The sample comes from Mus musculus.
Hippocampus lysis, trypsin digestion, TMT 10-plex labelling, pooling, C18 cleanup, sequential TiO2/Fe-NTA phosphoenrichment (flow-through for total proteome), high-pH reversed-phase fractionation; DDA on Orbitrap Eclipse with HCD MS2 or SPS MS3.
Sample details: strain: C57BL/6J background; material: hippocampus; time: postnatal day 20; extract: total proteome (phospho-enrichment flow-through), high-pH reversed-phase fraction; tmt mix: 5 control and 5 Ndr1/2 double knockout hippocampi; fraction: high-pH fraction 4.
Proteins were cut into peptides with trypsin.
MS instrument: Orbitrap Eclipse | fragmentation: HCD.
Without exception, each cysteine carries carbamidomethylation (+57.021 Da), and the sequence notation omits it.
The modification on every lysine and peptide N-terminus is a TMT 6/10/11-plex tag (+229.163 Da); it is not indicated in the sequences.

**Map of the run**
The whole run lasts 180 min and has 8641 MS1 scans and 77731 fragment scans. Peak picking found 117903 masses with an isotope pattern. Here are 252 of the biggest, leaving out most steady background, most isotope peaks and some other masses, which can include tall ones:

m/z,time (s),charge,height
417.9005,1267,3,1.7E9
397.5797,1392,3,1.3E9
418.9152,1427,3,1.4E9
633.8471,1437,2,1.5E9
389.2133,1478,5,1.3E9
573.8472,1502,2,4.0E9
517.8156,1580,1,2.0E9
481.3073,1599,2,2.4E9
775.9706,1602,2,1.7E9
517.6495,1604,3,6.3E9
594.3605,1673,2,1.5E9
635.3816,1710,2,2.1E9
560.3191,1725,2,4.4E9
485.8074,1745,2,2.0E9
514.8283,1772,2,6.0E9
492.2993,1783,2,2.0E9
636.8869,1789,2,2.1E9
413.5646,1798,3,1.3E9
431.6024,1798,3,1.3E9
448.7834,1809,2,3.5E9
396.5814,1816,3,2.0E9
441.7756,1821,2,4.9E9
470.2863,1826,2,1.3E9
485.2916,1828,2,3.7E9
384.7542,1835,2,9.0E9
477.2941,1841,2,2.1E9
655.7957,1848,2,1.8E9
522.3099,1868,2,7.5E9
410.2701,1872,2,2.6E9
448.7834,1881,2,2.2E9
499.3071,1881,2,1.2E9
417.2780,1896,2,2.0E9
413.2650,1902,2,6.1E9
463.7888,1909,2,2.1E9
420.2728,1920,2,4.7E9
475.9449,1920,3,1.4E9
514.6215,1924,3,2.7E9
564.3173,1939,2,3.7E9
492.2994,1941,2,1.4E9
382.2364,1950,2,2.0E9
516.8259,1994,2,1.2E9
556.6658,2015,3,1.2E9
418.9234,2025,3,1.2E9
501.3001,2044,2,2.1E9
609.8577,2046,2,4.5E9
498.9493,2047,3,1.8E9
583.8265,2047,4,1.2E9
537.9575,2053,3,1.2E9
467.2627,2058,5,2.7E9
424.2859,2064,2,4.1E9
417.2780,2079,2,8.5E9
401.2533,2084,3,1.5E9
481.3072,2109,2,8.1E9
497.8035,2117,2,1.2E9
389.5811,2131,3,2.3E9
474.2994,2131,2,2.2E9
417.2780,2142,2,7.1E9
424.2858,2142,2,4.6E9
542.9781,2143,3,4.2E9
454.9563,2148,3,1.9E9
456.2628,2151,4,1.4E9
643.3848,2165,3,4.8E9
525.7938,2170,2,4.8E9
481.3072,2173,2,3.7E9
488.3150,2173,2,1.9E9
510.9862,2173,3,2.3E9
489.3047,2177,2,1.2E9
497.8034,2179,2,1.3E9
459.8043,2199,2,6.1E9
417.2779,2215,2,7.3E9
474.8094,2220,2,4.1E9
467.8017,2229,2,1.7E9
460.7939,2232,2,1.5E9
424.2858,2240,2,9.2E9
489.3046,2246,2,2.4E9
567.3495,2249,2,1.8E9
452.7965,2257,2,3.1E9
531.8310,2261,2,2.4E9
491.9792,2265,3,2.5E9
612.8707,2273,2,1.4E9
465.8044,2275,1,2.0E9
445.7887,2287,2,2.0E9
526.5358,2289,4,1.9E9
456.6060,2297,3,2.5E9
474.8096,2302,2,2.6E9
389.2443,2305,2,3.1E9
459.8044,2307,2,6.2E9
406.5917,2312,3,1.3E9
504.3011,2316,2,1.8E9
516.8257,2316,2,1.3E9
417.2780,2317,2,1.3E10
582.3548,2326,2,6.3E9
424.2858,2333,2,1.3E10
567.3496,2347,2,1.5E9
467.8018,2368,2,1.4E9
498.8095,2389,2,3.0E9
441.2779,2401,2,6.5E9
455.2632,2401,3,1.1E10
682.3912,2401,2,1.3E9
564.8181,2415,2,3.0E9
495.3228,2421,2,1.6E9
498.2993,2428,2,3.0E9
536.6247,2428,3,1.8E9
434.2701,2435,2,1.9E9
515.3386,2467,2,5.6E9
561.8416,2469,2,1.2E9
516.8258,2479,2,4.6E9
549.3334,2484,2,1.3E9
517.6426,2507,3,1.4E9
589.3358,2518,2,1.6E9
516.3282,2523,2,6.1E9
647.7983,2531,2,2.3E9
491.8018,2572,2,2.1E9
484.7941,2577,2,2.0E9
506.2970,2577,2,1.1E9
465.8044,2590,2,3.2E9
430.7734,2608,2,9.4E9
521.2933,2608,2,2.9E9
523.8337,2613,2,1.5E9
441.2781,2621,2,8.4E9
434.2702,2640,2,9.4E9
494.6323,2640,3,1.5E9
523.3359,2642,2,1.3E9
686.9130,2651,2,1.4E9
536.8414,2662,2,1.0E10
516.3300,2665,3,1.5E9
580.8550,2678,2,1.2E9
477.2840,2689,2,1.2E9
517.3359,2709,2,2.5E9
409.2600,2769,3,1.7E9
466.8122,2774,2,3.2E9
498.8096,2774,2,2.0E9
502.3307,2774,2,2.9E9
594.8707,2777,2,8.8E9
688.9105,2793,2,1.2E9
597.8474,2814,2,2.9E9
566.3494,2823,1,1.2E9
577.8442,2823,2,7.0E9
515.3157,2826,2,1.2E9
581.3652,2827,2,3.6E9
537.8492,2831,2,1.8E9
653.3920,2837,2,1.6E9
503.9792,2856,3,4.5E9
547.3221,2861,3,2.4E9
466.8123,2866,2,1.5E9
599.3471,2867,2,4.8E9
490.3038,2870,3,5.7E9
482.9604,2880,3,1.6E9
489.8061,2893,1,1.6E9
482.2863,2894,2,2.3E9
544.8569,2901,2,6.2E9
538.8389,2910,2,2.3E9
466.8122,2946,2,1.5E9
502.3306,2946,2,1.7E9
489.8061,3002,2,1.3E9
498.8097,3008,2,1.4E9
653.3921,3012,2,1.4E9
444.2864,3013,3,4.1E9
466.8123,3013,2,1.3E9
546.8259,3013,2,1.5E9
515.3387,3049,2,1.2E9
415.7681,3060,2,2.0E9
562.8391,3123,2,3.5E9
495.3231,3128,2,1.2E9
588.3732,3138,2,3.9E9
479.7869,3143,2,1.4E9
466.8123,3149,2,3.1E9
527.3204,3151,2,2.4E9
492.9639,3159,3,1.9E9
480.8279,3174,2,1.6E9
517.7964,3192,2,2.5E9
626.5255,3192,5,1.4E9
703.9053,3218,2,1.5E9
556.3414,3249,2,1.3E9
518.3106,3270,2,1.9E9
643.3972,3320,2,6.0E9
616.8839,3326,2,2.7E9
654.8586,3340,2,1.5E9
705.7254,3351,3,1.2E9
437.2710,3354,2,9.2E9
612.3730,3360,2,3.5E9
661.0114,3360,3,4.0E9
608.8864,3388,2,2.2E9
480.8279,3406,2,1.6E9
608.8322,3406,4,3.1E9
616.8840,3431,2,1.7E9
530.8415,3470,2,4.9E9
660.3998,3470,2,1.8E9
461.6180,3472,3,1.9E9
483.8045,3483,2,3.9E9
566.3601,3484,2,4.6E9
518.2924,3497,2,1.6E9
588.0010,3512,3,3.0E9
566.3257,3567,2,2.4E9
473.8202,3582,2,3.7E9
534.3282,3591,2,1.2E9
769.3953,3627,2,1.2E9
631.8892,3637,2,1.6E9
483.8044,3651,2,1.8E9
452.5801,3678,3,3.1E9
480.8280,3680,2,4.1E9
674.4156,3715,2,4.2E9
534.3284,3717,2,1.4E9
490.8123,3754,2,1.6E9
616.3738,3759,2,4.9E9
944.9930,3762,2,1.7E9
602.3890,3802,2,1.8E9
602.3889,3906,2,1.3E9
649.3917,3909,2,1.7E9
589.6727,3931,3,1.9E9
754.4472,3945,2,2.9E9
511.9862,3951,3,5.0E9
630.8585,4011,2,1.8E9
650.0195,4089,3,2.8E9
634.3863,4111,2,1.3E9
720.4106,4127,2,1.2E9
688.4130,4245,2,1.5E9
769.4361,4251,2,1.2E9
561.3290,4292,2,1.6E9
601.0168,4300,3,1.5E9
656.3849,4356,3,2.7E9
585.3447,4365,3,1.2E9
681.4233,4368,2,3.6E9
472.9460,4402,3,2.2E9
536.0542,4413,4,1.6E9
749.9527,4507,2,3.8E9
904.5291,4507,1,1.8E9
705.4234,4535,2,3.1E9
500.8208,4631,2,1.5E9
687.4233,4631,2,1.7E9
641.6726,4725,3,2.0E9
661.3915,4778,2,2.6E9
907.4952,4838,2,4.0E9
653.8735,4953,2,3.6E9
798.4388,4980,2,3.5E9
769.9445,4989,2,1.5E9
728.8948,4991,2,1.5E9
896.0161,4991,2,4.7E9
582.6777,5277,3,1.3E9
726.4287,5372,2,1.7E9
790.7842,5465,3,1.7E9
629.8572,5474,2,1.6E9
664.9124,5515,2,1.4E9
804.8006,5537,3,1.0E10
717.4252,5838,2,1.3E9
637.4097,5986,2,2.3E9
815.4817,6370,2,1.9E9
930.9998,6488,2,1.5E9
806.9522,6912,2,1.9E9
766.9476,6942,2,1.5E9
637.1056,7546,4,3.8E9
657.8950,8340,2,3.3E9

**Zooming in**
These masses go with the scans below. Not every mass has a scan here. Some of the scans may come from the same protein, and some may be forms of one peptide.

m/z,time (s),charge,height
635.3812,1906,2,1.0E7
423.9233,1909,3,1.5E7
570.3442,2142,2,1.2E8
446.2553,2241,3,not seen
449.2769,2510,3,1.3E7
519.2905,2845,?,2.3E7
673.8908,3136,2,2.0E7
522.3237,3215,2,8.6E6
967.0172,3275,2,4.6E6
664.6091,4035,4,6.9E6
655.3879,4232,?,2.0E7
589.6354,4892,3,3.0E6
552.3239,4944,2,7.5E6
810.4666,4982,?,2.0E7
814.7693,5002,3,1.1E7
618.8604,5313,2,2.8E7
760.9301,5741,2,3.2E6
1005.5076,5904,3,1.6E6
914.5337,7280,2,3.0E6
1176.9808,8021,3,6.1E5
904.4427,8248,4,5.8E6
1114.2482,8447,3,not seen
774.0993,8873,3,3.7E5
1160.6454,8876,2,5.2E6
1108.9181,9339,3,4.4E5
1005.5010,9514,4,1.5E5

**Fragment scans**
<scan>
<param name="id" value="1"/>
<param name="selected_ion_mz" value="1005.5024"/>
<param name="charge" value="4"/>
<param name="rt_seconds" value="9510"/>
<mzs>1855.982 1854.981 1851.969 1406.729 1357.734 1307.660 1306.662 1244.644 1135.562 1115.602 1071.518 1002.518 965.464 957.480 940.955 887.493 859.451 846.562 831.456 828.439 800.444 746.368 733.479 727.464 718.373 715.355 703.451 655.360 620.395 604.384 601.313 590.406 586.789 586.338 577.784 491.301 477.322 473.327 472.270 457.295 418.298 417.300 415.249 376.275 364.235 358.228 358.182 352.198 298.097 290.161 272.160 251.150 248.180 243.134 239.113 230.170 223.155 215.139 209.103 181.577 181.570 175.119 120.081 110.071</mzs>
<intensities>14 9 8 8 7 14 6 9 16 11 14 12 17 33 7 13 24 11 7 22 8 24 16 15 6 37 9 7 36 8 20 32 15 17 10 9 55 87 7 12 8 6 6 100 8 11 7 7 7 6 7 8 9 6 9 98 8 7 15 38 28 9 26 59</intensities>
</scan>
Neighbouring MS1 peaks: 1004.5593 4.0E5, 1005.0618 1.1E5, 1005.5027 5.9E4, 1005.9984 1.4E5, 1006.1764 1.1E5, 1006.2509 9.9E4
Ions assigned: y1+ +K at 376.275 | y2+ +T at 477.322 | y3+ +I at 590.406 | y4+ +H at 727.464 | y4++ at 364.235 | y5+ +C at 887.493 | y6+ +D at 1002.518 | y7+ +L at 1115.602 | y8+ +E at 1244.644 | y9+ +L at 1357.734 | b3+ +GGA at 415.249 | b4+ +G at 472.270 | b5+ +E at 601.313 | b6+ +N at 715.355 | b7+ +L at 828.439 | b8+ +E at 957.480 | b9+ +N at 1071.518 | y21-NH3++ at 1306.662 | a7+ at 800.444 | int. HA at 209.103 | int. TI at 215.139 | int. HI-CO at 223.155 | int. LE at 243.134 | int. HI at 251.150 | int. AVT at 272.160 | int. CH at 298.097 | int. HIT at 352.198 | H immonium at 110.071 | F immonium at 120.081 | tag ion at 230.170
Possible sequences:
  GGAGENLENTM[Oxidation]AAFQHAVTIGTDMLELDCHITK	0.60
  GGAGENLENTMAAFQHAVTIGTDM[Oxidation]LELDCHITK	0.40

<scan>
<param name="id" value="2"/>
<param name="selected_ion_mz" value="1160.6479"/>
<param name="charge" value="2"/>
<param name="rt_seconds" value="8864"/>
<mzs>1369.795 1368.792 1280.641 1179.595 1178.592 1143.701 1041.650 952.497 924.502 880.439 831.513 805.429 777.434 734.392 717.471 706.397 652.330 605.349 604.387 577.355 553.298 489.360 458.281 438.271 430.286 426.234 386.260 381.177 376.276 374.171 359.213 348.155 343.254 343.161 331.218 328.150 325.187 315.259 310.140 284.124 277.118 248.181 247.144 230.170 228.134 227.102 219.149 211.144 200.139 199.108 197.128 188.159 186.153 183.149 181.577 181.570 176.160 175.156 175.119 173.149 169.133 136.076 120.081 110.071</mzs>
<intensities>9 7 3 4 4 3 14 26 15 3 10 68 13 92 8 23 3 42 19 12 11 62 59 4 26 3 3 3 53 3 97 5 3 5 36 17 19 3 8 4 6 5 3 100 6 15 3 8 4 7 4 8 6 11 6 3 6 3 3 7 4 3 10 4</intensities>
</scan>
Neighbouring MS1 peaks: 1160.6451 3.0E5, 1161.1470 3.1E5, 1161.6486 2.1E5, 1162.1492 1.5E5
Ions assigned: y1+ +K at 376.276 | y2+ +I at 489.360 | y3+ +D at 604.387 | y4+ +I at 717.471 | y5+ +N at 831.513 | y7+ +PI at 1041.650 | y10+ +PET at 1368.792 | b1+ +E at 359.213 | b2+ +V at 458.281 | b3+ +F at 605.349 | b4+ +E at 734.392 | b5+ +A at 805.429 | b6+ +F at 952.497 | b8+ +PE at 1178.592 | a1+ at 331.218 | a2+ at 430.286 | a3+ at 577.355 | a4+ at 706.397 | a5+ at 777.434 | a6+ at 924.502 | int. PI-CO at 183.149 | int. TP at 199.108 | int. IN-CO at 200.139 | int. PI at 211.144 | int. VF-CO at 219.149 | int. PE at 227.102 | int. IN at 228.134 | int. VF at 247.144 | int. FE at 277.118 | int. PET-H2O at 310.140 | int. PIN at 325.187 | int. PET at 328.150 | int. NID at 343.161 | int. FEA at 348.155 | int. FPE at 374.171 | int. TPIN at 426.234 | int. PINI at 438.271 | int. PINID at 553.298 | int. PETPIN at 652.330 | F immonium at 120.081 | tag ion at 230.170 | b8+ isotope at 1179.595 | y10+ isotope at 1369.795
Possible sequences:
  EVFEAFPETPINIDIK	0.99

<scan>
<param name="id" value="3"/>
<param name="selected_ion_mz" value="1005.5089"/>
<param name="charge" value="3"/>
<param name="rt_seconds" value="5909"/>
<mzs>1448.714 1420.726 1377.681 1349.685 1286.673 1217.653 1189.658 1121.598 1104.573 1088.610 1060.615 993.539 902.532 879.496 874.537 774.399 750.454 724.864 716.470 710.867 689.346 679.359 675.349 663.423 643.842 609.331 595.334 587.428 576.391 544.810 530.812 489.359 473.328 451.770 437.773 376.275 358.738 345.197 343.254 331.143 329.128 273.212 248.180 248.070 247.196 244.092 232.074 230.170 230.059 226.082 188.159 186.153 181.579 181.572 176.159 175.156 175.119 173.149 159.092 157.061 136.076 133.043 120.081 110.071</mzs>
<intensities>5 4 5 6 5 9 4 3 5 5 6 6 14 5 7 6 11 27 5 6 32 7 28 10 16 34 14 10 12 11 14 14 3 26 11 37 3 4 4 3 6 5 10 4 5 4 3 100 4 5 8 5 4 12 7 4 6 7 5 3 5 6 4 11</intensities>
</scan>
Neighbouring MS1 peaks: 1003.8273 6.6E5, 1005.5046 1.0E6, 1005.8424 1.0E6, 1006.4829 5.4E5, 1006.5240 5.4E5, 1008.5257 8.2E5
Ions assigned: y1+ +K at 376.275 | y2+ +L at 489.359 | y3+ +S at 576.391 | y4+ +S at 663.423 | y5+ +S at 750.454 | y6+ +E at 879.496 | y7+ +N at 993.539 | y8+ +Q at 1121.598 | b1+ +K at 587.428 | b2+ +E at 716.470 | b2++ at 358.738 | b4+ +GE at 902.532 | b4++ at 451.770 | b5+ +W at 1088.610 | b5++ at 544.810 | b6+ +E at 1217.653 | b6++ at 609.331 | b7+ +C at 1377.681 | b7++ at 689.346 | b8+ +A at 1448.714 | b8++ at 724.864 | b9++ +V at 774.399 | y8-NH3+ at 1104.573 | a4+ at 874.537 | a5+ at 1060.615 | a6+ at 1189.658 | a7+ at 1349.685 | a8+ at 1420.726 | int. NE-H2O at 226.082 | int. CS-H2O at 230.059 | int. CA at 232.074 | int. NE at 244.092 | int. CS at 248.070 | int. CAV at 331.143 | C(cam) immonium at 133.043 | W immonium at 159.092 | tag ion at 230.170
Possible sequences:
  KEGEWECAVCSVQNESSSLK	0.99

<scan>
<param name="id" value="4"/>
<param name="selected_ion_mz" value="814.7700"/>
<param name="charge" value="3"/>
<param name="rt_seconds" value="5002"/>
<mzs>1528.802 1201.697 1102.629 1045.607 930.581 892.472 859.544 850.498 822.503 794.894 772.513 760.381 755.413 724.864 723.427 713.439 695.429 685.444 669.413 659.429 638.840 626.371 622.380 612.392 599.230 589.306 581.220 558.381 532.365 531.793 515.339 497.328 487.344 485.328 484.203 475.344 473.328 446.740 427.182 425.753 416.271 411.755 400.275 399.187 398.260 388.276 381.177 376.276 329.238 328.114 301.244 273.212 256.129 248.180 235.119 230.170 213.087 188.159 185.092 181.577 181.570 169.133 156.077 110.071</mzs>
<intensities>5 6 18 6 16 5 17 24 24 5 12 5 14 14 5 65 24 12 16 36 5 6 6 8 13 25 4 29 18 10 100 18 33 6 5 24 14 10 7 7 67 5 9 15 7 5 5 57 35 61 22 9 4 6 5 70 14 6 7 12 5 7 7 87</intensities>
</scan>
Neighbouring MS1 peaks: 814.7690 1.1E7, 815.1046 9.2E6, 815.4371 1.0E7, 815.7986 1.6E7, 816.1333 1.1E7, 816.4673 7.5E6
Ions assigned: y1+ +K at 376.276 | y2+ +V at 475.344 | y3+ +M[Oxidation] at 622.380 | y4+ +T at 723.427 | b1+ +V at 329.238 | b2+ +S at 416.271 | b3+ +V at 515.339 | b4+ +P at 612.392 | b5+ +T at 713.439 | b6+ +H at 850.498 | b6++ at 425.753 | b8++ +PD at 531.793 | b9++ +D at 589.306 | b10++ +V at 638.840 | b12++ +GD at 724.864 | b13++ +A at 760.381 | y3-CH4SO+ at 558.381 | y4-CH4SO+ at 659.429 | y5-CH4SO+ at 772.513 | y6-CH4SO+ at 859.544 | y7-CH4SO+ at 930.581 | y8-CH4SO+ at 1045.607 | y9-CH4SO+ at 1102.629 | y10-CH4SO+ at 1201.697 | y13-CH4SO+ at 1528.802 | b2-H2O+ at 398.260 | b3-H2O+ at 497.328 | b5-H2O+ at 695.429 | b14-H2O++ at 794.894 | a1+ at 301.244 | a2+ at 388.276 | a3+ at 487.344 | a5+ at 685.444 | a6+ at 822.503 | int. PD-CO at 185.092 | int. PD at 213.087 | int. HP at 235.119 | int. PDD at 328.114 | int. PDDV at 427.182 | int. PDDVG at 484.203 | int. PDDVGD at 599.230 | H immonium at 110.071 | tag ion at 230.170
Possible sequences:
  VSVPTHPDDVGDASLTM[Oxidation]VK	0.99

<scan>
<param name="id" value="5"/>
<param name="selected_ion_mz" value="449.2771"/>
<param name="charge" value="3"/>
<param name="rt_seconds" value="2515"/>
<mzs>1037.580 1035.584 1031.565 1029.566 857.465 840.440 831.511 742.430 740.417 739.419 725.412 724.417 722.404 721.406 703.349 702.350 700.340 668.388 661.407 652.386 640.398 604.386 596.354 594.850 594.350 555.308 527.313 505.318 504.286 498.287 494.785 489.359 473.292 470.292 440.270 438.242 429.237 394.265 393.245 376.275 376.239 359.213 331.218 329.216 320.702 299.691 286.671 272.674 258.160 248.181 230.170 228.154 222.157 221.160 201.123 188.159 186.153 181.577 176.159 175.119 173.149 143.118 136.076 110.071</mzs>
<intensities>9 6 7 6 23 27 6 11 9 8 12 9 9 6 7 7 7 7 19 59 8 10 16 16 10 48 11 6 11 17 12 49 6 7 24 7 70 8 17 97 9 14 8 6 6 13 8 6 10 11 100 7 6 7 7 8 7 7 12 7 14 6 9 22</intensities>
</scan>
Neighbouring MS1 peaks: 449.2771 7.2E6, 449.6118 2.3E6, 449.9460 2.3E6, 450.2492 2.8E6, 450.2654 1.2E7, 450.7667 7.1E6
Ions assigned: y1+ +K at 376.275 | y2+ +I at 489.359 | y3+ +D at 604.386 | y4+ +G at 661.407 | y6+ +GI at 831.511 | b1+ +E at 359.213 | b2++ +R at 258.160 | b3++ +G at 286.671 | b6+ +IGD at 857.465 | b6++ at 429.237 | b2-NH3+ at 498.287 | b3-NH3+ at 555.308 | b4-NH3+ at 668.388 | b5-NH3+ at 725.412 | b6-NH3+ at 840.440 | a1+ at 331.218 | tag ion at 230.170
Possible sequences:
  ERGIGDIK	0.99

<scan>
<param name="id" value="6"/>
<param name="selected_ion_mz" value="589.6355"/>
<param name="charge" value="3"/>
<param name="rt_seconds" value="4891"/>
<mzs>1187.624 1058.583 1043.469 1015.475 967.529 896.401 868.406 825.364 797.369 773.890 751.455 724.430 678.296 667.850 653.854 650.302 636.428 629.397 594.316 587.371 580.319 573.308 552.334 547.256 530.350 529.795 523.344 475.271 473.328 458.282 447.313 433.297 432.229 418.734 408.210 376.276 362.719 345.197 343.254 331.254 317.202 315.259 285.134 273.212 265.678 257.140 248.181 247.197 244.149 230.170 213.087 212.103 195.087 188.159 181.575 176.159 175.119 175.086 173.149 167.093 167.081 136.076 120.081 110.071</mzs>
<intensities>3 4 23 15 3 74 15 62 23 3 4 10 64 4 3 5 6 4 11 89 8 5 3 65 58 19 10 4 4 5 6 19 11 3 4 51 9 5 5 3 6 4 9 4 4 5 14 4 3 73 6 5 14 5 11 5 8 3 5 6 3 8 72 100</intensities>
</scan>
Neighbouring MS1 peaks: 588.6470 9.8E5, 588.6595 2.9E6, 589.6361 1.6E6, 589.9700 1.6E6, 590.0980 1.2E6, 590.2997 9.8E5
Ions assigned: y1+ +K at 376.276 | y2+ +G at 433.297 | y3+ +P at 530.350 | y3++ at 265.678 | y4+ +G at 587.371 | y5+ +H at 724.430 | y5++ at 362.719 | b1+ +S at 317.202 | b2+ +D at 432.229 | b3+ +D at 547.256 | b4+ +M at 678.296 | b5+ +F at 825.364 | b6+ +A at 896.401 | b7+ +F at 1043.469 | a4+ at 650.302 | a5+ at 797.369 | a6+ at 868.406 | a7+ at 1015.475 | int. HG-CO at 167.093 | int. HG at 195.087 | int. GPG at 212.103 | int. FH-CO at 257.140 | int. FH at 285.134 | H immonium at 110.071 | F immonium at 120.081 | tag ion at 230.170
Possible sequences:
  SDDMFAFHGPGK	0.99

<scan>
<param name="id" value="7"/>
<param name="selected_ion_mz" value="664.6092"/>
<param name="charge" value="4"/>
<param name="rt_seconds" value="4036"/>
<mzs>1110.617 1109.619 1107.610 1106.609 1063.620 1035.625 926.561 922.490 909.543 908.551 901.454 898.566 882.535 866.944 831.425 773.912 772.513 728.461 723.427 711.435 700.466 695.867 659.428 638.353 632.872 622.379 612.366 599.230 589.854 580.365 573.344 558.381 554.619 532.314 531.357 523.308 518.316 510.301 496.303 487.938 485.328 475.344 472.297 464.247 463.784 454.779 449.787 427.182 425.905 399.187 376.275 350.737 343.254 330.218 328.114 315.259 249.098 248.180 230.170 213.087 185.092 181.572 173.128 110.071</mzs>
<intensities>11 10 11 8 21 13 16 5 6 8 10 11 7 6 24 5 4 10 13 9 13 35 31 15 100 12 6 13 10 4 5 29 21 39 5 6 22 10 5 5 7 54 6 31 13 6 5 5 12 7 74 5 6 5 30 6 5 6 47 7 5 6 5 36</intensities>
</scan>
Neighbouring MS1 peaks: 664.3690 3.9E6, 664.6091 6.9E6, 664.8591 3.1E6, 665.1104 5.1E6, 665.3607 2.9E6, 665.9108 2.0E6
Against scan 4, the neutral mass is about 213.12 Da heavier. Shared peaks include scan 4's y1+, y2+, y3+ and y4+. Moved by the same mass, divided by the ion's charge: scan 4's b3+ to 728.461 (b5+ here), b5+ to 926.561 (b7+ here), b6+ to 1063.620 (b8+ here), b6++ to 532.314 (b8++ here), b8++ to 638.353 (b10++ here).
Ions assigned: y1+ +K at 376.275 | y2+ +V at 475.344 | y3+ +M[Oxidation] at 622.379 | y4+ +T at 723.427 | b5+ at 728.461 | b7+ +PT at 926.561 | b7++ at 463.784 | b8+ +H at 1063.620 | b8++ at 532.314 | b10++ +PD at 638.353 | b10+++ at 425.905 | b11++ +D at 695.867 | b11+++ at 464.247 | b13++ +VG at 773.912 | b14++ +D at 831.425 | b14+++ at 554.619 | b15++ +A at 866.944 | y3-CH4SO+ at 558.381 | y4-CH4SO+ at 659.428 | y5-CH4SO+ at 772.513 | b4-NH3+ at 612.366 | b5-NH3+ at 711.435 | b7-H2O+ at 908.551 | b7-NH3+ at 909.543 | b7-H2O++ at 454.779 | b8-H2O++ at 523.308 | b16-H2O++ at 901.454 | a5+ at 700.466 | a7+ at 898.566 | a8+ at 1035.625 | int. PD-CO at 185.092 | int. PD at 213.087 | int. PDD at 328.114 | int. PDDV at 427.182 | int. PDDVGD at 599.230 | H immonium at 110.071 | tag ion at 230.170
Possible sequences:
  GRVSVPTHPDDVGDASLTM[Oxidation]VK	0.99

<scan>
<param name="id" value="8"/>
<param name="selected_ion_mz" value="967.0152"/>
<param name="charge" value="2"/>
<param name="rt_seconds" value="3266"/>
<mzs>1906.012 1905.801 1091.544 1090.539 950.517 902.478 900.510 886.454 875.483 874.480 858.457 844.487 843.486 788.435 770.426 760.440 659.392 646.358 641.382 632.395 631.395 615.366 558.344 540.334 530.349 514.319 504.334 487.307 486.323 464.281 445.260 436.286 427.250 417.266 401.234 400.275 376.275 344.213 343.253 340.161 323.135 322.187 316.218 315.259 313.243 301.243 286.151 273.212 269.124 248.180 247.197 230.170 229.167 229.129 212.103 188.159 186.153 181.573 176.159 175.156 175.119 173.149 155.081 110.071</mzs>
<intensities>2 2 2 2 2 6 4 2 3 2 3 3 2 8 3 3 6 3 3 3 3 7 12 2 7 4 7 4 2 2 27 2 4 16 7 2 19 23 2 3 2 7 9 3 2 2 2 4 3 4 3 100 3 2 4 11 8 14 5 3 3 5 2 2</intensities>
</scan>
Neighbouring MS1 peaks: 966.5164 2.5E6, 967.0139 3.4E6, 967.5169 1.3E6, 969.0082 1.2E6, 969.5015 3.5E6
Ions assigned: y1+ +K at 376.275 | y2+ +Q at 504.334 | y3+ +Q at 632.395 | y5+ +PN at 843.486 | y6+ +G at 900.510 | b1+ +N at 344.213 | b2+ +T at 445.260 | b3+ +L at 558.344 | b4+ +T at 659.392 | b5+ +E at 788.435 | b6+ +N at 902.478 | b8+ +MG at 1090.539 | y2-H2O+ at 486.323 | y2-NH3+ at 487.307 | y3-NH3+ at 615.366 | b2-H2O+ at 427.250 | b3-H2O+ at 540.334 | b4-H2O+ at 641.382 | b5-H2O+ at 770.426 | a1+ at 316.218 | a2+ at 417.266 | a3+ at 530.349 | a4+ at 631.395 | a5+ at 760.440 | a6+ at 874.480 | int. GP at 155.081 | int. PN at 212.103 | int. GPN at 269.124 | int. PNQ at 340.161 | tag ion at 230.170 | b8+ isotope at 1091.544
Possible sequences:
  NTLTENMGPNQQK	0.99

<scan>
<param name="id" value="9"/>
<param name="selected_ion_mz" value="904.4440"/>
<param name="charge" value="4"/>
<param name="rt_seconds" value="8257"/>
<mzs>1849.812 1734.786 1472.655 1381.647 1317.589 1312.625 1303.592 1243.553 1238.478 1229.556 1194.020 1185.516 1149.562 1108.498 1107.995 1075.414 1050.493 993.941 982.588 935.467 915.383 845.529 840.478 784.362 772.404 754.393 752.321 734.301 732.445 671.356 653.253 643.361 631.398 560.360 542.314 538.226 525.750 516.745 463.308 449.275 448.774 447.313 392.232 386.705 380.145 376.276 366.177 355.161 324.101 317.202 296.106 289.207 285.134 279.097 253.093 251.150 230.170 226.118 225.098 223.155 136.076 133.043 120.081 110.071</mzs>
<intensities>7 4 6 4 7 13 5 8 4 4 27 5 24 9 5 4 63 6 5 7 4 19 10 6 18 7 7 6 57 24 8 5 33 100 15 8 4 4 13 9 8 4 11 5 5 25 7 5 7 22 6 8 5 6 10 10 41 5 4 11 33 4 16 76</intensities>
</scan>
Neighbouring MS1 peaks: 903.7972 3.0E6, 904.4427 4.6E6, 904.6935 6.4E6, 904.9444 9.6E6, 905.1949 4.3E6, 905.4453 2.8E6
Ions assigned: y1+ +K at 376.276 | y2+ +S at 463.308 | y3+ +P at 560.360 | y4+ +A at 631.398 | y5+ +T at 732.445 | y6+ +I at 845.529 | y7+ +H at 982.588 | b1+ +S at 317.202 | b3+ +PQ at 542.314 | b4+ +E at 671.356 | b5+ +T at 772.404 | b6+ +Y at 935.467 | b7+ +D at 1050.493 | b8+ +V at 1149.562 | b9+ +Y at 1312.625 | b10+ +C at 1472.655 | b12+ +YV at 1734.786 | b13+ +D at 1849.812 | b14++ +H at 993.941 | b16++ +LD at 1107.995 | b18++ +GD at 1194.020 | b19++ +V at 1243.553 | y2-H2O++ at 223.155 | b5-H2O+ at 754.393 | b18-NH3++ at 1185.516 | a1+ at 289.207 | a4+ at 643.361 | int. DH-CO at 225.098 | int. PQ at 226.118 | int. HL at 251.150 | int. DH at 253.093 | int. YD at 279.097 | int. FH at 285.134 | int. YC-CO at 296.106 | int. YC at 324.101 | int. PQE at 355.161 | int. DHL at 366.177 | int. TYD at 380.145 | int. PQETYD at 734.301 | H immonium at 110.071 | F immonium at 120.081 | C(cam) immonium at 133.043 | Y immonium at 136.076 | tag ion at 230.170 | b16++ isotope at 1108.498
Possible sequences:
  SPQETYDVYCYVDHLDGDVFHITAPSK	0.99

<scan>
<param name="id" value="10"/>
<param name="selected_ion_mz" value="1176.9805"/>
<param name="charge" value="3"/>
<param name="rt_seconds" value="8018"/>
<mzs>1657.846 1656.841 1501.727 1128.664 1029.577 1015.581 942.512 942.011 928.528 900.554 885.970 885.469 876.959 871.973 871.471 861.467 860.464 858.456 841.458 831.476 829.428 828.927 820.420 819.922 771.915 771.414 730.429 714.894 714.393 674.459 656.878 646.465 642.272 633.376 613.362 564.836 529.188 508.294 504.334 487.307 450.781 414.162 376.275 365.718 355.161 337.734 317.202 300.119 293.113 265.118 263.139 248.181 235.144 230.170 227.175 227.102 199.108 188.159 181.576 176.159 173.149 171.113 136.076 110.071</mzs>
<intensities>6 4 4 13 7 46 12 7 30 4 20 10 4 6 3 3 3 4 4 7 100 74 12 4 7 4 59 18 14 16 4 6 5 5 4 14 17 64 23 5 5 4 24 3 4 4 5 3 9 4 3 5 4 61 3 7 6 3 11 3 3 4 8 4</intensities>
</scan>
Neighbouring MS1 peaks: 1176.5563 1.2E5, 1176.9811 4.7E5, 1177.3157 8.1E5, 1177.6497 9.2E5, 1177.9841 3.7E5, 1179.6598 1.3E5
Ions assigned: y1+ +K at 376.275 | y2+ +Q at 504.334 | y3+ +E at 633.376 | y4+ +P at 730.429 | y4++ at 365.718 | y5+ +T at 831.476 | y6+ +P at 928.528 | y7+ +T at 1029.577 | b1+ +S at 317.202 | b2+ +K at 674.459 | b2++ at 337.734 | b4+ +PE at 900.554 | b4++ at 450.781 | b5+ +D at 1015.581 | b5++ at 508.294 | b6+ +L at 1128.664 | b6++ at 564.836 | b7++ +P at 613.362 | b8++ +S at 656.878 | b9++ +D at 714.393 | b10++ +N at 771.414 | b11+ +D at 1656.841 | b11++ at 828.927 | b12++ +I at 885.469 | b13++ +L at 942.011 | y2-NH3+ at 487.307 | b11-H2O++ at 819.922 | b11-NH3++ at 820.420 | b12-NH3++ at 876.959 | a2+ at 646.465 | int. TP-CO at 171.113 | int. TP at 199.108 | int. PE at 227.102 | int. IL at 227.175 | int. VY-CO at 235.144 | int. VY at 263.139 | int. YE-CO at 265.118 | int. YE at 293.113 | int. PSD at 300.119 | int. PEQ at 355.161 | int. PSDN at 414.162 | int. PSDND at 529.188 | int. PSDNDI at 642.272 | Y immonium at 136.076 | tag ion at 230.170 | b9++ isotope at 714.894 | b10++ isotope at 771.915 | b11++ isotope at 829.428 | b12++ isotope at 885.970 | b13++ isotope at 942.512 | b11+ isotope at 1657.846
Possible sequences:
  SKPEDLPSDNDILIVYELTPTPEQK	0.99

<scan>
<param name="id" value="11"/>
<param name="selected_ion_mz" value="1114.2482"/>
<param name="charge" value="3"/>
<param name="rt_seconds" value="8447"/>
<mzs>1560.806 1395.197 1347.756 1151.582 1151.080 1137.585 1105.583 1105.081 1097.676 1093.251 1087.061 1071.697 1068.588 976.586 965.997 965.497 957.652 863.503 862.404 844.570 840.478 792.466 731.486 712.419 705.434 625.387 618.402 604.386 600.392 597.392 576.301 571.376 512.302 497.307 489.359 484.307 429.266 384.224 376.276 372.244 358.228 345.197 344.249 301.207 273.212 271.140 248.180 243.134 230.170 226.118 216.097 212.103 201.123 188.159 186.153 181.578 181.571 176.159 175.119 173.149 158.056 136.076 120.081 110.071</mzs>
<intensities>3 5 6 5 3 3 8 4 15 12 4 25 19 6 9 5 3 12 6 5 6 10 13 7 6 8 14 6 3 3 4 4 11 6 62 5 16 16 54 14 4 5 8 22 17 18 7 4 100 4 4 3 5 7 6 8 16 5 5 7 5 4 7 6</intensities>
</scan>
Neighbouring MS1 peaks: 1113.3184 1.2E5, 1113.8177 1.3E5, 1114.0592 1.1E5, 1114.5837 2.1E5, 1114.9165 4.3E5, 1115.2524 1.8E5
Ions assigned: y1+ +K at 376.276 | y2+ +L at 489.359 | y3+ +D at 604.386 | y4+ +T at 705.434 | y5+ +S at 792.466 | y6+ +A at 863.503 | y7+ +I at 976.586 | y10+ +LEE at 1347.756 | y17++ at 1105.081 | b1+ +A at 301.207 | b2+ +A at 372.244 | b3+ +G at 429.266 | b4+ +M[Oxidation] at 576.301 | y15-H2O++ at 965.997 | b4-CH4SO+ at 512.302 | b5-CH4SO+ at 625.387 | b6-CH4SO+ at 712.419 | b7-CH4SO+ at 840.478 | b9-CH4SO+ at 1068.588 | a1+ at 273.212 | a2+ at 344.249 | F immonium at 120.081 | tag ion at 230.170 | y17++ isotope at 1105.583
Possible sequences:
  AAGM[Oxidation]LSQLDLFSRNEDLEEIASTDLK	0.99

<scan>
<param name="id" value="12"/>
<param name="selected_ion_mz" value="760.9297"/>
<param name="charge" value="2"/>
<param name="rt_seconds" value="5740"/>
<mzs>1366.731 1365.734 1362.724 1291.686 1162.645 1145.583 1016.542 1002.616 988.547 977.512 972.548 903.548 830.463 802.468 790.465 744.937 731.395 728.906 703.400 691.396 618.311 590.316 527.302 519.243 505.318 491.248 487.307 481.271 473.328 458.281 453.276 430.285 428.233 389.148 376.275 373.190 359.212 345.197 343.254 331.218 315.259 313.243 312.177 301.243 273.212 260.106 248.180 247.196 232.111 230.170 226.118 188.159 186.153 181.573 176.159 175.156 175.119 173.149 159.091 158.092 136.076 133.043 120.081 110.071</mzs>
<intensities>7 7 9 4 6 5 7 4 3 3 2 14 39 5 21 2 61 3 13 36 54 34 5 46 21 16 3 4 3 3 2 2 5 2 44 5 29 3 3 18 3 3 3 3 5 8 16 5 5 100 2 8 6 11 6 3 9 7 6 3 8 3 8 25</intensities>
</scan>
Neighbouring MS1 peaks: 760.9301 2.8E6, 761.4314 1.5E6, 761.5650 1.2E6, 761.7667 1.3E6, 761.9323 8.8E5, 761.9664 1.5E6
Ions assigned: y1+ +K at 376.275 | y2+ +E at 505.318 | y3+ +W at 691.396 | y4+ +V at 790.465 | y5+ +I at 903.548 | y6+ +V at 1002.616 | y7+ +C at 1162.645 | b1+ +E at 359.212 | b2+ +C at 519.243 | b3+ +V at 618.311 | b4+ +I at 731.395 | b5+ +V at 830.463 | b6+ +W at 1016.542 | b7+ +E at 1145.583 | y2-H2O+ at 487.307 | a1+ at 331.218 | a2+ at 491.248 | a3+ at 590.316 | a4+ at 703.400 | a5+ at 802.468 | a6+ at 988.547 | int. CV-CO at 232.111 | int. CV at 260.106 | int. CVI at 373.190 | C(cam) immonium at 133.043 | W immonium at 159.091 | tag ion at 230.170
Possible sequences:
  ECVIVWEK	0.99

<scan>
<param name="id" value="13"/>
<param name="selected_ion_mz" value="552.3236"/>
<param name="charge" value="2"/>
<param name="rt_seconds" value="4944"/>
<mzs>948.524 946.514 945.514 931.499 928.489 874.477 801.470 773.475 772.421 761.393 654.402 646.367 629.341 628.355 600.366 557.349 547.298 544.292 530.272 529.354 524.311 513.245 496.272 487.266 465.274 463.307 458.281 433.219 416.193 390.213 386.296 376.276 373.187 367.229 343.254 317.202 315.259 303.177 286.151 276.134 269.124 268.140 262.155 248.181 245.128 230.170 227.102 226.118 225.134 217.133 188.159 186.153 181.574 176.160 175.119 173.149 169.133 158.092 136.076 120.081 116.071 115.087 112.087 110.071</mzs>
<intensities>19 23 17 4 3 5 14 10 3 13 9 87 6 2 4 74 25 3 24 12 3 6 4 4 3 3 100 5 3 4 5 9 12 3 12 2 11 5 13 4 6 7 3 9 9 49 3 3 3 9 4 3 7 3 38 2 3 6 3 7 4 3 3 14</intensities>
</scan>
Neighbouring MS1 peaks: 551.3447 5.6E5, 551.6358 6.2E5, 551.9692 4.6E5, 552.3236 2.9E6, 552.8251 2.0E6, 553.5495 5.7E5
Ions assigned: y1+ +R at 175.119 | y2+ +Q at 303.177 | y4+ +PF at 547.298 | y5+ +V at 646.367 | y6+ +D at 761.393 | b1+ +L at 343.254 | b2+ +D at 458.281 | b3+ +V at 557.349 | b4+ +P at 654.402 | b5+ +F at 801.470 | y1-NH3+ at 158.092 | y2-NH3+ at 286.151 | y3-NH3+ at 433.219 | y4-NH3+ at 530.272 | y5-NH3+ at 629.341 | a1+ at 315.259 | a3+ at 529.354 | a5+ at 773.475 | int. PF-CO at 217.133 | int. PF at 245.128 | int. FQ at 276.134 | int. PFQ at 373.187 | R-NH3 immonium at 112.087 | F immonium at 120.081 | tag ion at 230.170
Possible sequences:
  LDVPFQR	0.99

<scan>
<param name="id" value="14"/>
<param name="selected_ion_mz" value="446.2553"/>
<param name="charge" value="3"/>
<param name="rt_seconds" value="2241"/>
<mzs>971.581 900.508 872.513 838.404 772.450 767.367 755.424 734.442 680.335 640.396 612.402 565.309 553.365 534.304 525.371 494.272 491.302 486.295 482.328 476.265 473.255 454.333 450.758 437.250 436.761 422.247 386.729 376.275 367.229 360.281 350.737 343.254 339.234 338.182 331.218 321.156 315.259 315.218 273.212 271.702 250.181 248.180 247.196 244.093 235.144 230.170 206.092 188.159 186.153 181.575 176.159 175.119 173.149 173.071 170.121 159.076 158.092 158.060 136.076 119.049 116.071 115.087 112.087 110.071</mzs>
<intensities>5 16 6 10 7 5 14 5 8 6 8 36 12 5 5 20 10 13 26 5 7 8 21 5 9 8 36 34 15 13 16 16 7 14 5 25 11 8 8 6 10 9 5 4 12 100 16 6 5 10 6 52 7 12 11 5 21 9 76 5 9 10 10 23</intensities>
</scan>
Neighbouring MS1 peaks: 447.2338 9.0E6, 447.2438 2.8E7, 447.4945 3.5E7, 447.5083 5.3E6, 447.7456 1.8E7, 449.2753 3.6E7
Ions assigned: y1+ +R at 175.119 | y2+ +Y at 338.182 | y3+ +V at 437.250 | y4+ +G at 494.272 | y5+ +A at 565.309 | y6+ +D at 680.335 | y7+ +S at 767.367 | y8+ +A at 838.404 | b1+ +L at 343.254 | b2++ +R at 250.181 | b5+ +ASD at 772.450 | b5++ at 386.729 | b6++ +A at 422.247 | b7+ +G at 900.508 | b7++ at 450.758 | y1-NH3+ at 158.092 | y2-NH3+ at 321.156 | y4-H2O+ at 476.265 | b2-NH3+ at 482.328 | b3-NH3+ at 553.365 | b4-NH3+ at 640.396 | b5-NH3+ at 755.424 | a1+ at 315.259 | a7+ at 872.513 | int. AS at 159.076 | int. DAG at 244.093 | R-NH3 immonium at 112.087 | Y immonium at 136.076 | tag ion at 230.170
Possible sequences:
  LRASDAGVYR	0.99

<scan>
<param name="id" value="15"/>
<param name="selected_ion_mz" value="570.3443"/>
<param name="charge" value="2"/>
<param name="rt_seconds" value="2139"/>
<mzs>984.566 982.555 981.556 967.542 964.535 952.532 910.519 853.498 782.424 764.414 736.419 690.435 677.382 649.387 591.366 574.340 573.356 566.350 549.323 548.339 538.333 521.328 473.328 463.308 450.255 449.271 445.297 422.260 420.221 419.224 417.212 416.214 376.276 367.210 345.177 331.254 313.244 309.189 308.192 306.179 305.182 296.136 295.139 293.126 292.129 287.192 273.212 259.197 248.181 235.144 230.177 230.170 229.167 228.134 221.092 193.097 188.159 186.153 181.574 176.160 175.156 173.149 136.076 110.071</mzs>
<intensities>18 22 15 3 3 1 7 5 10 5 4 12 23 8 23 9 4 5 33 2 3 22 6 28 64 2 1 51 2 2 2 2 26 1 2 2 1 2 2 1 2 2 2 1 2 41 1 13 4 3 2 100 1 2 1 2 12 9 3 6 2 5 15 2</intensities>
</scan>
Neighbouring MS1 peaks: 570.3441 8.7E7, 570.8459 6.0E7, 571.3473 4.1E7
Ions assigned: nothing assigned
Possible sequences: none found

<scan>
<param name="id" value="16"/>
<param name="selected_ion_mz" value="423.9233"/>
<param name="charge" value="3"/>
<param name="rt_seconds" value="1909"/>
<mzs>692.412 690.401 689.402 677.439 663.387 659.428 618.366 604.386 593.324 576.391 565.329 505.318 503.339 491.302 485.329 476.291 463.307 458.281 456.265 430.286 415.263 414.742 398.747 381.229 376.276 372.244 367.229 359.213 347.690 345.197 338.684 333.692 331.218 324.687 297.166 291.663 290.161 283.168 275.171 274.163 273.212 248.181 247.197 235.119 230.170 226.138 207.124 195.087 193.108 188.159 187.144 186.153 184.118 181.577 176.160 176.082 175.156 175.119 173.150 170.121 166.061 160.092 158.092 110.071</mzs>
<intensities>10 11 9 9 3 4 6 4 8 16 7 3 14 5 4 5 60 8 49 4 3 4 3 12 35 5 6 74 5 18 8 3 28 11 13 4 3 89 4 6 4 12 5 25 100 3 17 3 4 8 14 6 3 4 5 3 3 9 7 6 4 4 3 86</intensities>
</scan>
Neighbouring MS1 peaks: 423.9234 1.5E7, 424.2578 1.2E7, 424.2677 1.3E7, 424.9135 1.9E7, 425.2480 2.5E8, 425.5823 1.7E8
Ions assigned: y1+ +K at 376.276 | y2+ +S at 463.307 | y3+ +I at 576.391 | y4+ +T at 677.439 | b1+ +E at 359.213 | b2+ +P at 456.265 | b3+ +H at 593.324 | b3++ at 297.166 | b4++ +T at 347.690 | y4-H2O+ at 659.428 | y5-H2O++ at 398.747 | b4-H2O++ at 338.684 | a1+ at 331.218 | a3+ at 565.329 | int. PH-CO at 207.124 | int. PH at 235.119 | H immonium at 110.071 | tag ion at 230.170
Possible sequences:
  EPHTISK	0.99

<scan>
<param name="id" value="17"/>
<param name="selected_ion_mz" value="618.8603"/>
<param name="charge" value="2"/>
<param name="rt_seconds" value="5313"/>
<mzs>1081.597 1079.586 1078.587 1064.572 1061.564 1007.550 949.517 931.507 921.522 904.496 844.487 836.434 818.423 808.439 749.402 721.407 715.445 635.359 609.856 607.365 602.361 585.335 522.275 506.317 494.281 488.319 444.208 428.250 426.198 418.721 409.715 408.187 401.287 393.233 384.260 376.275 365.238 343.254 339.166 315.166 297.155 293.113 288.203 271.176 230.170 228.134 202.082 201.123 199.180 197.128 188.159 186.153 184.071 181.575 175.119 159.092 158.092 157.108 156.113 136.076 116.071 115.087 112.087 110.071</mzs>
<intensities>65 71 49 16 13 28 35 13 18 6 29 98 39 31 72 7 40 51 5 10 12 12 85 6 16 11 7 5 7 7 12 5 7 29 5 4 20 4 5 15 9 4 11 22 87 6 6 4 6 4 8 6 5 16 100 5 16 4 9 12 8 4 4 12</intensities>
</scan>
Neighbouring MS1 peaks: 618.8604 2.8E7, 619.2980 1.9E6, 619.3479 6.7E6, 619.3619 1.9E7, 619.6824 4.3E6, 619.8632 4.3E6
Ions assigned: y1+ +R at 175.119 | y2+ +I at 288.203 | y3+ +L at 401.287 | y4+ +S at 488.319 | y5+ +N at 602.361 | y6+ +I at 715.445 | y7+ +E at 844.487 | b1+ +Y at 393.233 | b2+ +E at 522.275 | b3+ +I at 635.359 | b4+ +N at 749.402 | b5+ +S at 836.434 | b6+ +L at 949.517 | y1-H2O+ at 157.108 | y1-NH3+ at 158.092 | y2-NH3+ at 271.176 | y3-NH3+ at 384.260 | y5-NH3+ at 585.335 | b5-H2O+ at 818.423 | b6-H2O+ at 931.507 | a1+ at 365.238 | a2+ at 494.281 | a3+ at 607.365 | a4+ at 721.407 | a5+ at 808.439 | a6+ at 921.522 | p-H2O++ at 609.856 | int. NS-H2O at 184.071 | int. SL at 201.123 | int. NS at 202.082 | int. IN at 228.134 | int. INS-H2O at 297.155 | int. INS at 315.166 | int. INSL at 428.250 | int. EINS at 444.208 | R-NH3 immonium at 112.087 | Y immonium at 136.076 | tag ion at 230.170
Possible sequences:
  YEINSLIR	0.99

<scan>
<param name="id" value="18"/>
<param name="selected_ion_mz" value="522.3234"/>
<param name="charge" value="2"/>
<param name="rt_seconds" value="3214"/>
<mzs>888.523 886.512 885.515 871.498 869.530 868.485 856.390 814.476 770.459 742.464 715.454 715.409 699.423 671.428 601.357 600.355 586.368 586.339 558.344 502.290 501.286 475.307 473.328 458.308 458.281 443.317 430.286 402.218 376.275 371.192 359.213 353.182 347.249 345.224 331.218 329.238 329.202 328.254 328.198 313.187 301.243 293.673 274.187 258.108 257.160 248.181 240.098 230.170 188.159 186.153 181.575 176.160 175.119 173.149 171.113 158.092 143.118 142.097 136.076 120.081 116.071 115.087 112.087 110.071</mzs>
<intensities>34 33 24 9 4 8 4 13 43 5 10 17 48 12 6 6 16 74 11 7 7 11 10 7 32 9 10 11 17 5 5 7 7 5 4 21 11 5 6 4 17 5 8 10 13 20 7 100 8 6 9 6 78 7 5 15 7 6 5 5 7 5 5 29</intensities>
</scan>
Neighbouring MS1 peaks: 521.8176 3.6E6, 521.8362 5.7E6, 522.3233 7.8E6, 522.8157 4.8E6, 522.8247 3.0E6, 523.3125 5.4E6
Ions assigned: y1+ +R at 175.119 | y2+ +V at 274.187 | y3+ +A at 345.224 | y4+ +L at 458.308 | y5+ +Q at 586.368 | y6+ +E at 715.409 | b1+ +V at 329.238 | b2+ +E at 458.281 | b3+ +Q at 586.339 | b4+ +L at 699.423 | b5+ +A at 770.459 | b6+ +V at 869.530 | y1-NH3+ at 158.092 | y2-NH3+ at 257.160 | y3-NH3+ at 328.198 | a1+ at 301.243 | a2+ at 430.286 | a3+ at 558.344 | a4+ at 671.428 | a5+ at 742.464 | int. AV-CO at 143.118 | int. AV at 171.113 | int. EQ-H2O at 240.098 | int. EQ at 258.108 | int. QLA at 313.187 | int. EQL-H2O at 353.182 | int. EQL at 371.192 | R-NH3 immonium at 112.087 | tag ion at 230.170
Possible sequences:
  VEQLAVR	0.99

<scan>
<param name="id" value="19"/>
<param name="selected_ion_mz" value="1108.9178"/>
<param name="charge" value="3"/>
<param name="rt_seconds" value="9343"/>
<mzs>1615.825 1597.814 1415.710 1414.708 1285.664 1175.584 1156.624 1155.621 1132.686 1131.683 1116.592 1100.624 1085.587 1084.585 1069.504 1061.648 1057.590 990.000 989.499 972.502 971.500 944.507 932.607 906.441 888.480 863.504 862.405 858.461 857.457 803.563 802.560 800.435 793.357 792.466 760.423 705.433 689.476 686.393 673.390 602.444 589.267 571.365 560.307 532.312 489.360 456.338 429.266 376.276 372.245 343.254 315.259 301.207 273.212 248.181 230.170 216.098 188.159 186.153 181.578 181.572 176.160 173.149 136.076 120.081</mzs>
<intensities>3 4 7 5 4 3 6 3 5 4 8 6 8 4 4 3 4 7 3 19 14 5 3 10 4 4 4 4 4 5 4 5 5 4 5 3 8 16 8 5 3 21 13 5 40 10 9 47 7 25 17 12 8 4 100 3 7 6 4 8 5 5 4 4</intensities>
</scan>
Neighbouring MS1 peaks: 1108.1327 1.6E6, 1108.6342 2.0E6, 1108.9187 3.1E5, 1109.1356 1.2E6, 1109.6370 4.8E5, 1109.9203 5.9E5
Against scan 11, this peptide measures about 15.99 Da lighter. Shared peaks include that scan's b1+, b2+, b3+, y1+, y2+, y4+, y5+ and y6+. Shifted by that mass: scan 11's b4+ to 560.307.
Ions assigned: y1+ +K at 376.276 | y2+ +L at 489.360 | y4+ +TD at 705.433 | y5+ +S at 792.466 | y6+ +A at 863.504 | b1+ +A at 301.207 | b2+ +A at 372.245 | b3+ +G at 429.266 | b4+ +M at 560.307 | b5+ +L at 673.390 | b6+ +S at 760.423 | b7+ +Q at 888.480 | b9+ +LD at 1116.592 | b16++ at 989.499 | b14-H2O++ at 858.461 | a1+ at 273.212 | a4+ at 532.312 | F immonium at 120.081 | tag ion at 230.170
Possible sequences:
  AAGMLSQLDLFSRNEDLEEIASTDLK	0.99
Likely co-fragmented peptide: LLDDNGNIAEELSILK (2+, m/z 1108.13): b2+ at 456.338 | b3+ at 571.365 | y3+ at 602.444 | b4+ at 686.393 | y4+ at 689.476 | b5+ at 800.435 | y5+ at 802.560 | b6+ at 857.457 | b7+ at 971.500 | b8+ at 1084.585 | y8+ at 1131.683 | b9+ at 1155.621

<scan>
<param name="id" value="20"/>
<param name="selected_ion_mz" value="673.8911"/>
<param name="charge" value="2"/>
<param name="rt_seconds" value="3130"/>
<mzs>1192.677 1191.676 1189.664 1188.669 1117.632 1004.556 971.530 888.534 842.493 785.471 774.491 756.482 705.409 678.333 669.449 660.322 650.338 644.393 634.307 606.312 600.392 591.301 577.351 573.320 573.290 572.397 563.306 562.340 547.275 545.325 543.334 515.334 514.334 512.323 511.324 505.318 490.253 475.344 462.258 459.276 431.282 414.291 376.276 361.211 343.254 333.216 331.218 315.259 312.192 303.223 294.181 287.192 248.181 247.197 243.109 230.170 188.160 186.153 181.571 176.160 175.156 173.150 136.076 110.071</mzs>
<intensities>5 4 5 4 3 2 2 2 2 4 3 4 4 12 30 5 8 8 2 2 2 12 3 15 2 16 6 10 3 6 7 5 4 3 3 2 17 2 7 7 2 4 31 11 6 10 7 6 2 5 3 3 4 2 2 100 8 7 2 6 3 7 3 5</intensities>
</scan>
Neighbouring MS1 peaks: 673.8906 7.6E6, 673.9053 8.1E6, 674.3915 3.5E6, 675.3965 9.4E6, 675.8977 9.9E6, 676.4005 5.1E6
Ions assigned: y1+ +K at 376.276 | y2+ +V at 475.344 | y3+ +P at 572.397 | y4+ +P at 669.449 | y5+ +S at 756.482 | b1+ +M at 361.211 | b2+ +E at 490.253 | b3+ +T at 591.301 | b4+ +S at 678.333 | b3-H2O+ at 573.290 | b4-H2O+ at 660.322 | a1+ at 333.216 | a2+ at 462.258 | a3+ at 563.306 | a4+ at 650.338 | int. PPV at 294.181 | tag ion at 230.170
Possible sequences:
  METSPPVK	0.99
Likely co-fragmented peptide: TQNVLGEK (2+, m/z 673.91): b2+ at 459.276 | y2+ at 505.318 | y3+ at 562.340 | b3+ at 573.320 | y5+ at 774.491 | b5+ at 785.471 | b6+ at 842.493 | y6+ at 888.534 | b7+ at 971.530

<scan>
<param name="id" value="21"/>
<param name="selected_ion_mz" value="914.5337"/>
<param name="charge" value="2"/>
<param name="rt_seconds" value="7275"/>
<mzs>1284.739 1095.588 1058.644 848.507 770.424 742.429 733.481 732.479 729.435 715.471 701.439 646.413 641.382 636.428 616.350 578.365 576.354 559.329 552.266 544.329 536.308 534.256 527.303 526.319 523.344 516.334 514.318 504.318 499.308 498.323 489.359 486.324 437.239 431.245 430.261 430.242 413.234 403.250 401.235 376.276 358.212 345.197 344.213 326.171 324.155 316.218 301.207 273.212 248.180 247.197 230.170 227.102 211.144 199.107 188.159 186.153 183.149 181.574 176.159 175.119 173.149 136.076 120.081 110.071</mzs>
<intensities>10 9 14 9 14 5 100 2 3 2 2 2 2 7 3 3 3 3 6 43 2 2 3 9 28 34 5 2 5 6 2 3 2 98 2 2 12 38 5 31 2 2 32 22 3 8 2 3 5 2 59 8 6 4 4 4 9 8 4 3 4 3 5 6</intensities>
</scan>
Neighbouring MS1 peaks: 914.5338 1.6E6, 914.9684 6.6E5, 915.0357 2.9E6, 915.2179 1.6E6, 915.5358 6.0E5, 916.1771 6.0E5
Ions assigned: y1+ +K at 376.276 | y2+ +F at 523.344 | y3+ +L at 636.428 | y4+ +P at 733.481 | y5+ +D at 848.507 | y7+ +PI at 1058.644 | y9+ +PE at 1284.739 | b1+ +N at 344.213 | b2+ +S at 431.245 | b3+ +I at 544.329 | b4+ +P at 641.382 | b5+ +E at 770.424 | b8+ +PID at 1095.588 | y4-H2O+ at 715.471 | b2-H2O+ at 413.234 | b3-H2O+ at 526.319 | b3-NH3+ at 527.303 | a1+ at 316.218 | a2+ at 403.250 | a3+ at 516.334 | a5+ at 742.429 | int. IP-CO at 183.149 | int. PE-CO at 199.107 | int. IP at 211.144 | int. PE at 227.102 | int. PEP at 324.155 | int. PID at 326.171 | int. PLF at 358.212 | int. IPEP at 437.239 | int. PIDPL at 536.308 | int. PEPID at 552.266 | F immonium at 120.081 | tag ion at 230.170
Possible sequences:
  NSIPEPIDPLFK	0.99

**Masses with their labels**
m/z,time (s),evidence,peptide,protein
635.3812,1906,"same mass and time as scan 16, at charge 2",EPHTISK,Gdpd1
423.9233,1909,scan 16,EPHTISK,Gdpd1
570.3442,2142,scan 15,no label,-
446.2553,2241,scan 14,LRASDAGVYR,a variant or close relative of Vcan
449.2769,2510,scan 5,ERGIGDIK,Ranbp2
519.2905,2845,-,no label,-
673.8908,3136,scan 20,METSPPVK,Vcan
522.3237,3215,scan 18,VEQLAVR,Ranbp2
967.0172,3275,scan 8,NTLTENMGPNQQK,Ranbp2
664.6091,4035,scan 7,GRVSVPTHPDDVGDASLTM[Oxidation]VK,Vcan
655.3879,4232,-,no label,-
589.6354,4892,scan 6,SDDMFAFHGPGK,Ranbp2
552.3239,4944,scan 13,LDVPFQR,Gdpd1
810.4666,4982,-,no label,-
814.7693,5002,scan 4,VSVPTHPDDVGDASLTM[Oxidation]VK,Vcan
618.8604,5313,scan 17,YEINSLIR,Vcan
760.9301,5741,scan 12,ECVIVWEK,Ranbp2
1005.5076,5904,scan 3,KEGEWECAVCSVQNESSSLK,Ranbp2
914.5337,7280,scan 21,NSIPEPIDPLFK,Ranbp2
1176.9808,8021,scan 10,SKPEDLPSDNDILIVYELTPTPEQK,Ranbp2
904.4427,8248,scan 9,SPQETYDVYCYVDHLDGDVFHITAPSK,Vcan
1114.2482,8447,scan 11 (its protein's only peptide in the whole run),AAGM[Oxidation]LSQLDLFSRNEDLEEIASTDLK,Igbp1 (rests on one peptide)
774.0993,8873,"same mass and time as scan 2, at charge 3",EVFEAFPETPINIDIK,Gdpd1
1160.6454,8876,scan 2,EVFEAFPETPINIDIK,Gdpd1
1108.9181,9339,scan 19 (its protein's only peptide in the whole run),AAGMLSQLDLFSRNEDLEEIASTDLK,Igbp1 (rests on one peptide)
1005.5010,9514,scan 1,GGAGENLENTM[Oxidation]AAFQHAVTIGTDMLELDCHITK (site uncertain),Gdpd1

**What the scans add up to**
- Scans 1, 2, 13 and 16: 4 peptides of Lysophospholipase D GDPD1 (Gdpd1, Q9CRY7). These scans cover residues 47-79, 116-122, 138-153 and 240-246 of its 314 residues.
- Scans 3, 5, 6, 8, 10, 12, 18 and 21: 8 peptides of E3 SUMO-protein ligase RanBP2 (Ranbp2, Q9ERU9). These scans cover residues 620-631, 1103-1115, 1122-1133, 1617-1636, 2188-2195, 2458-2482, 2544-2551 and 2846-2852 of its 3053 residues.
- Scans 4, 7, 9, 14, 17 and 20: 6 peptides of Versican core protein (Vcan, Q62059) or of its close relatives.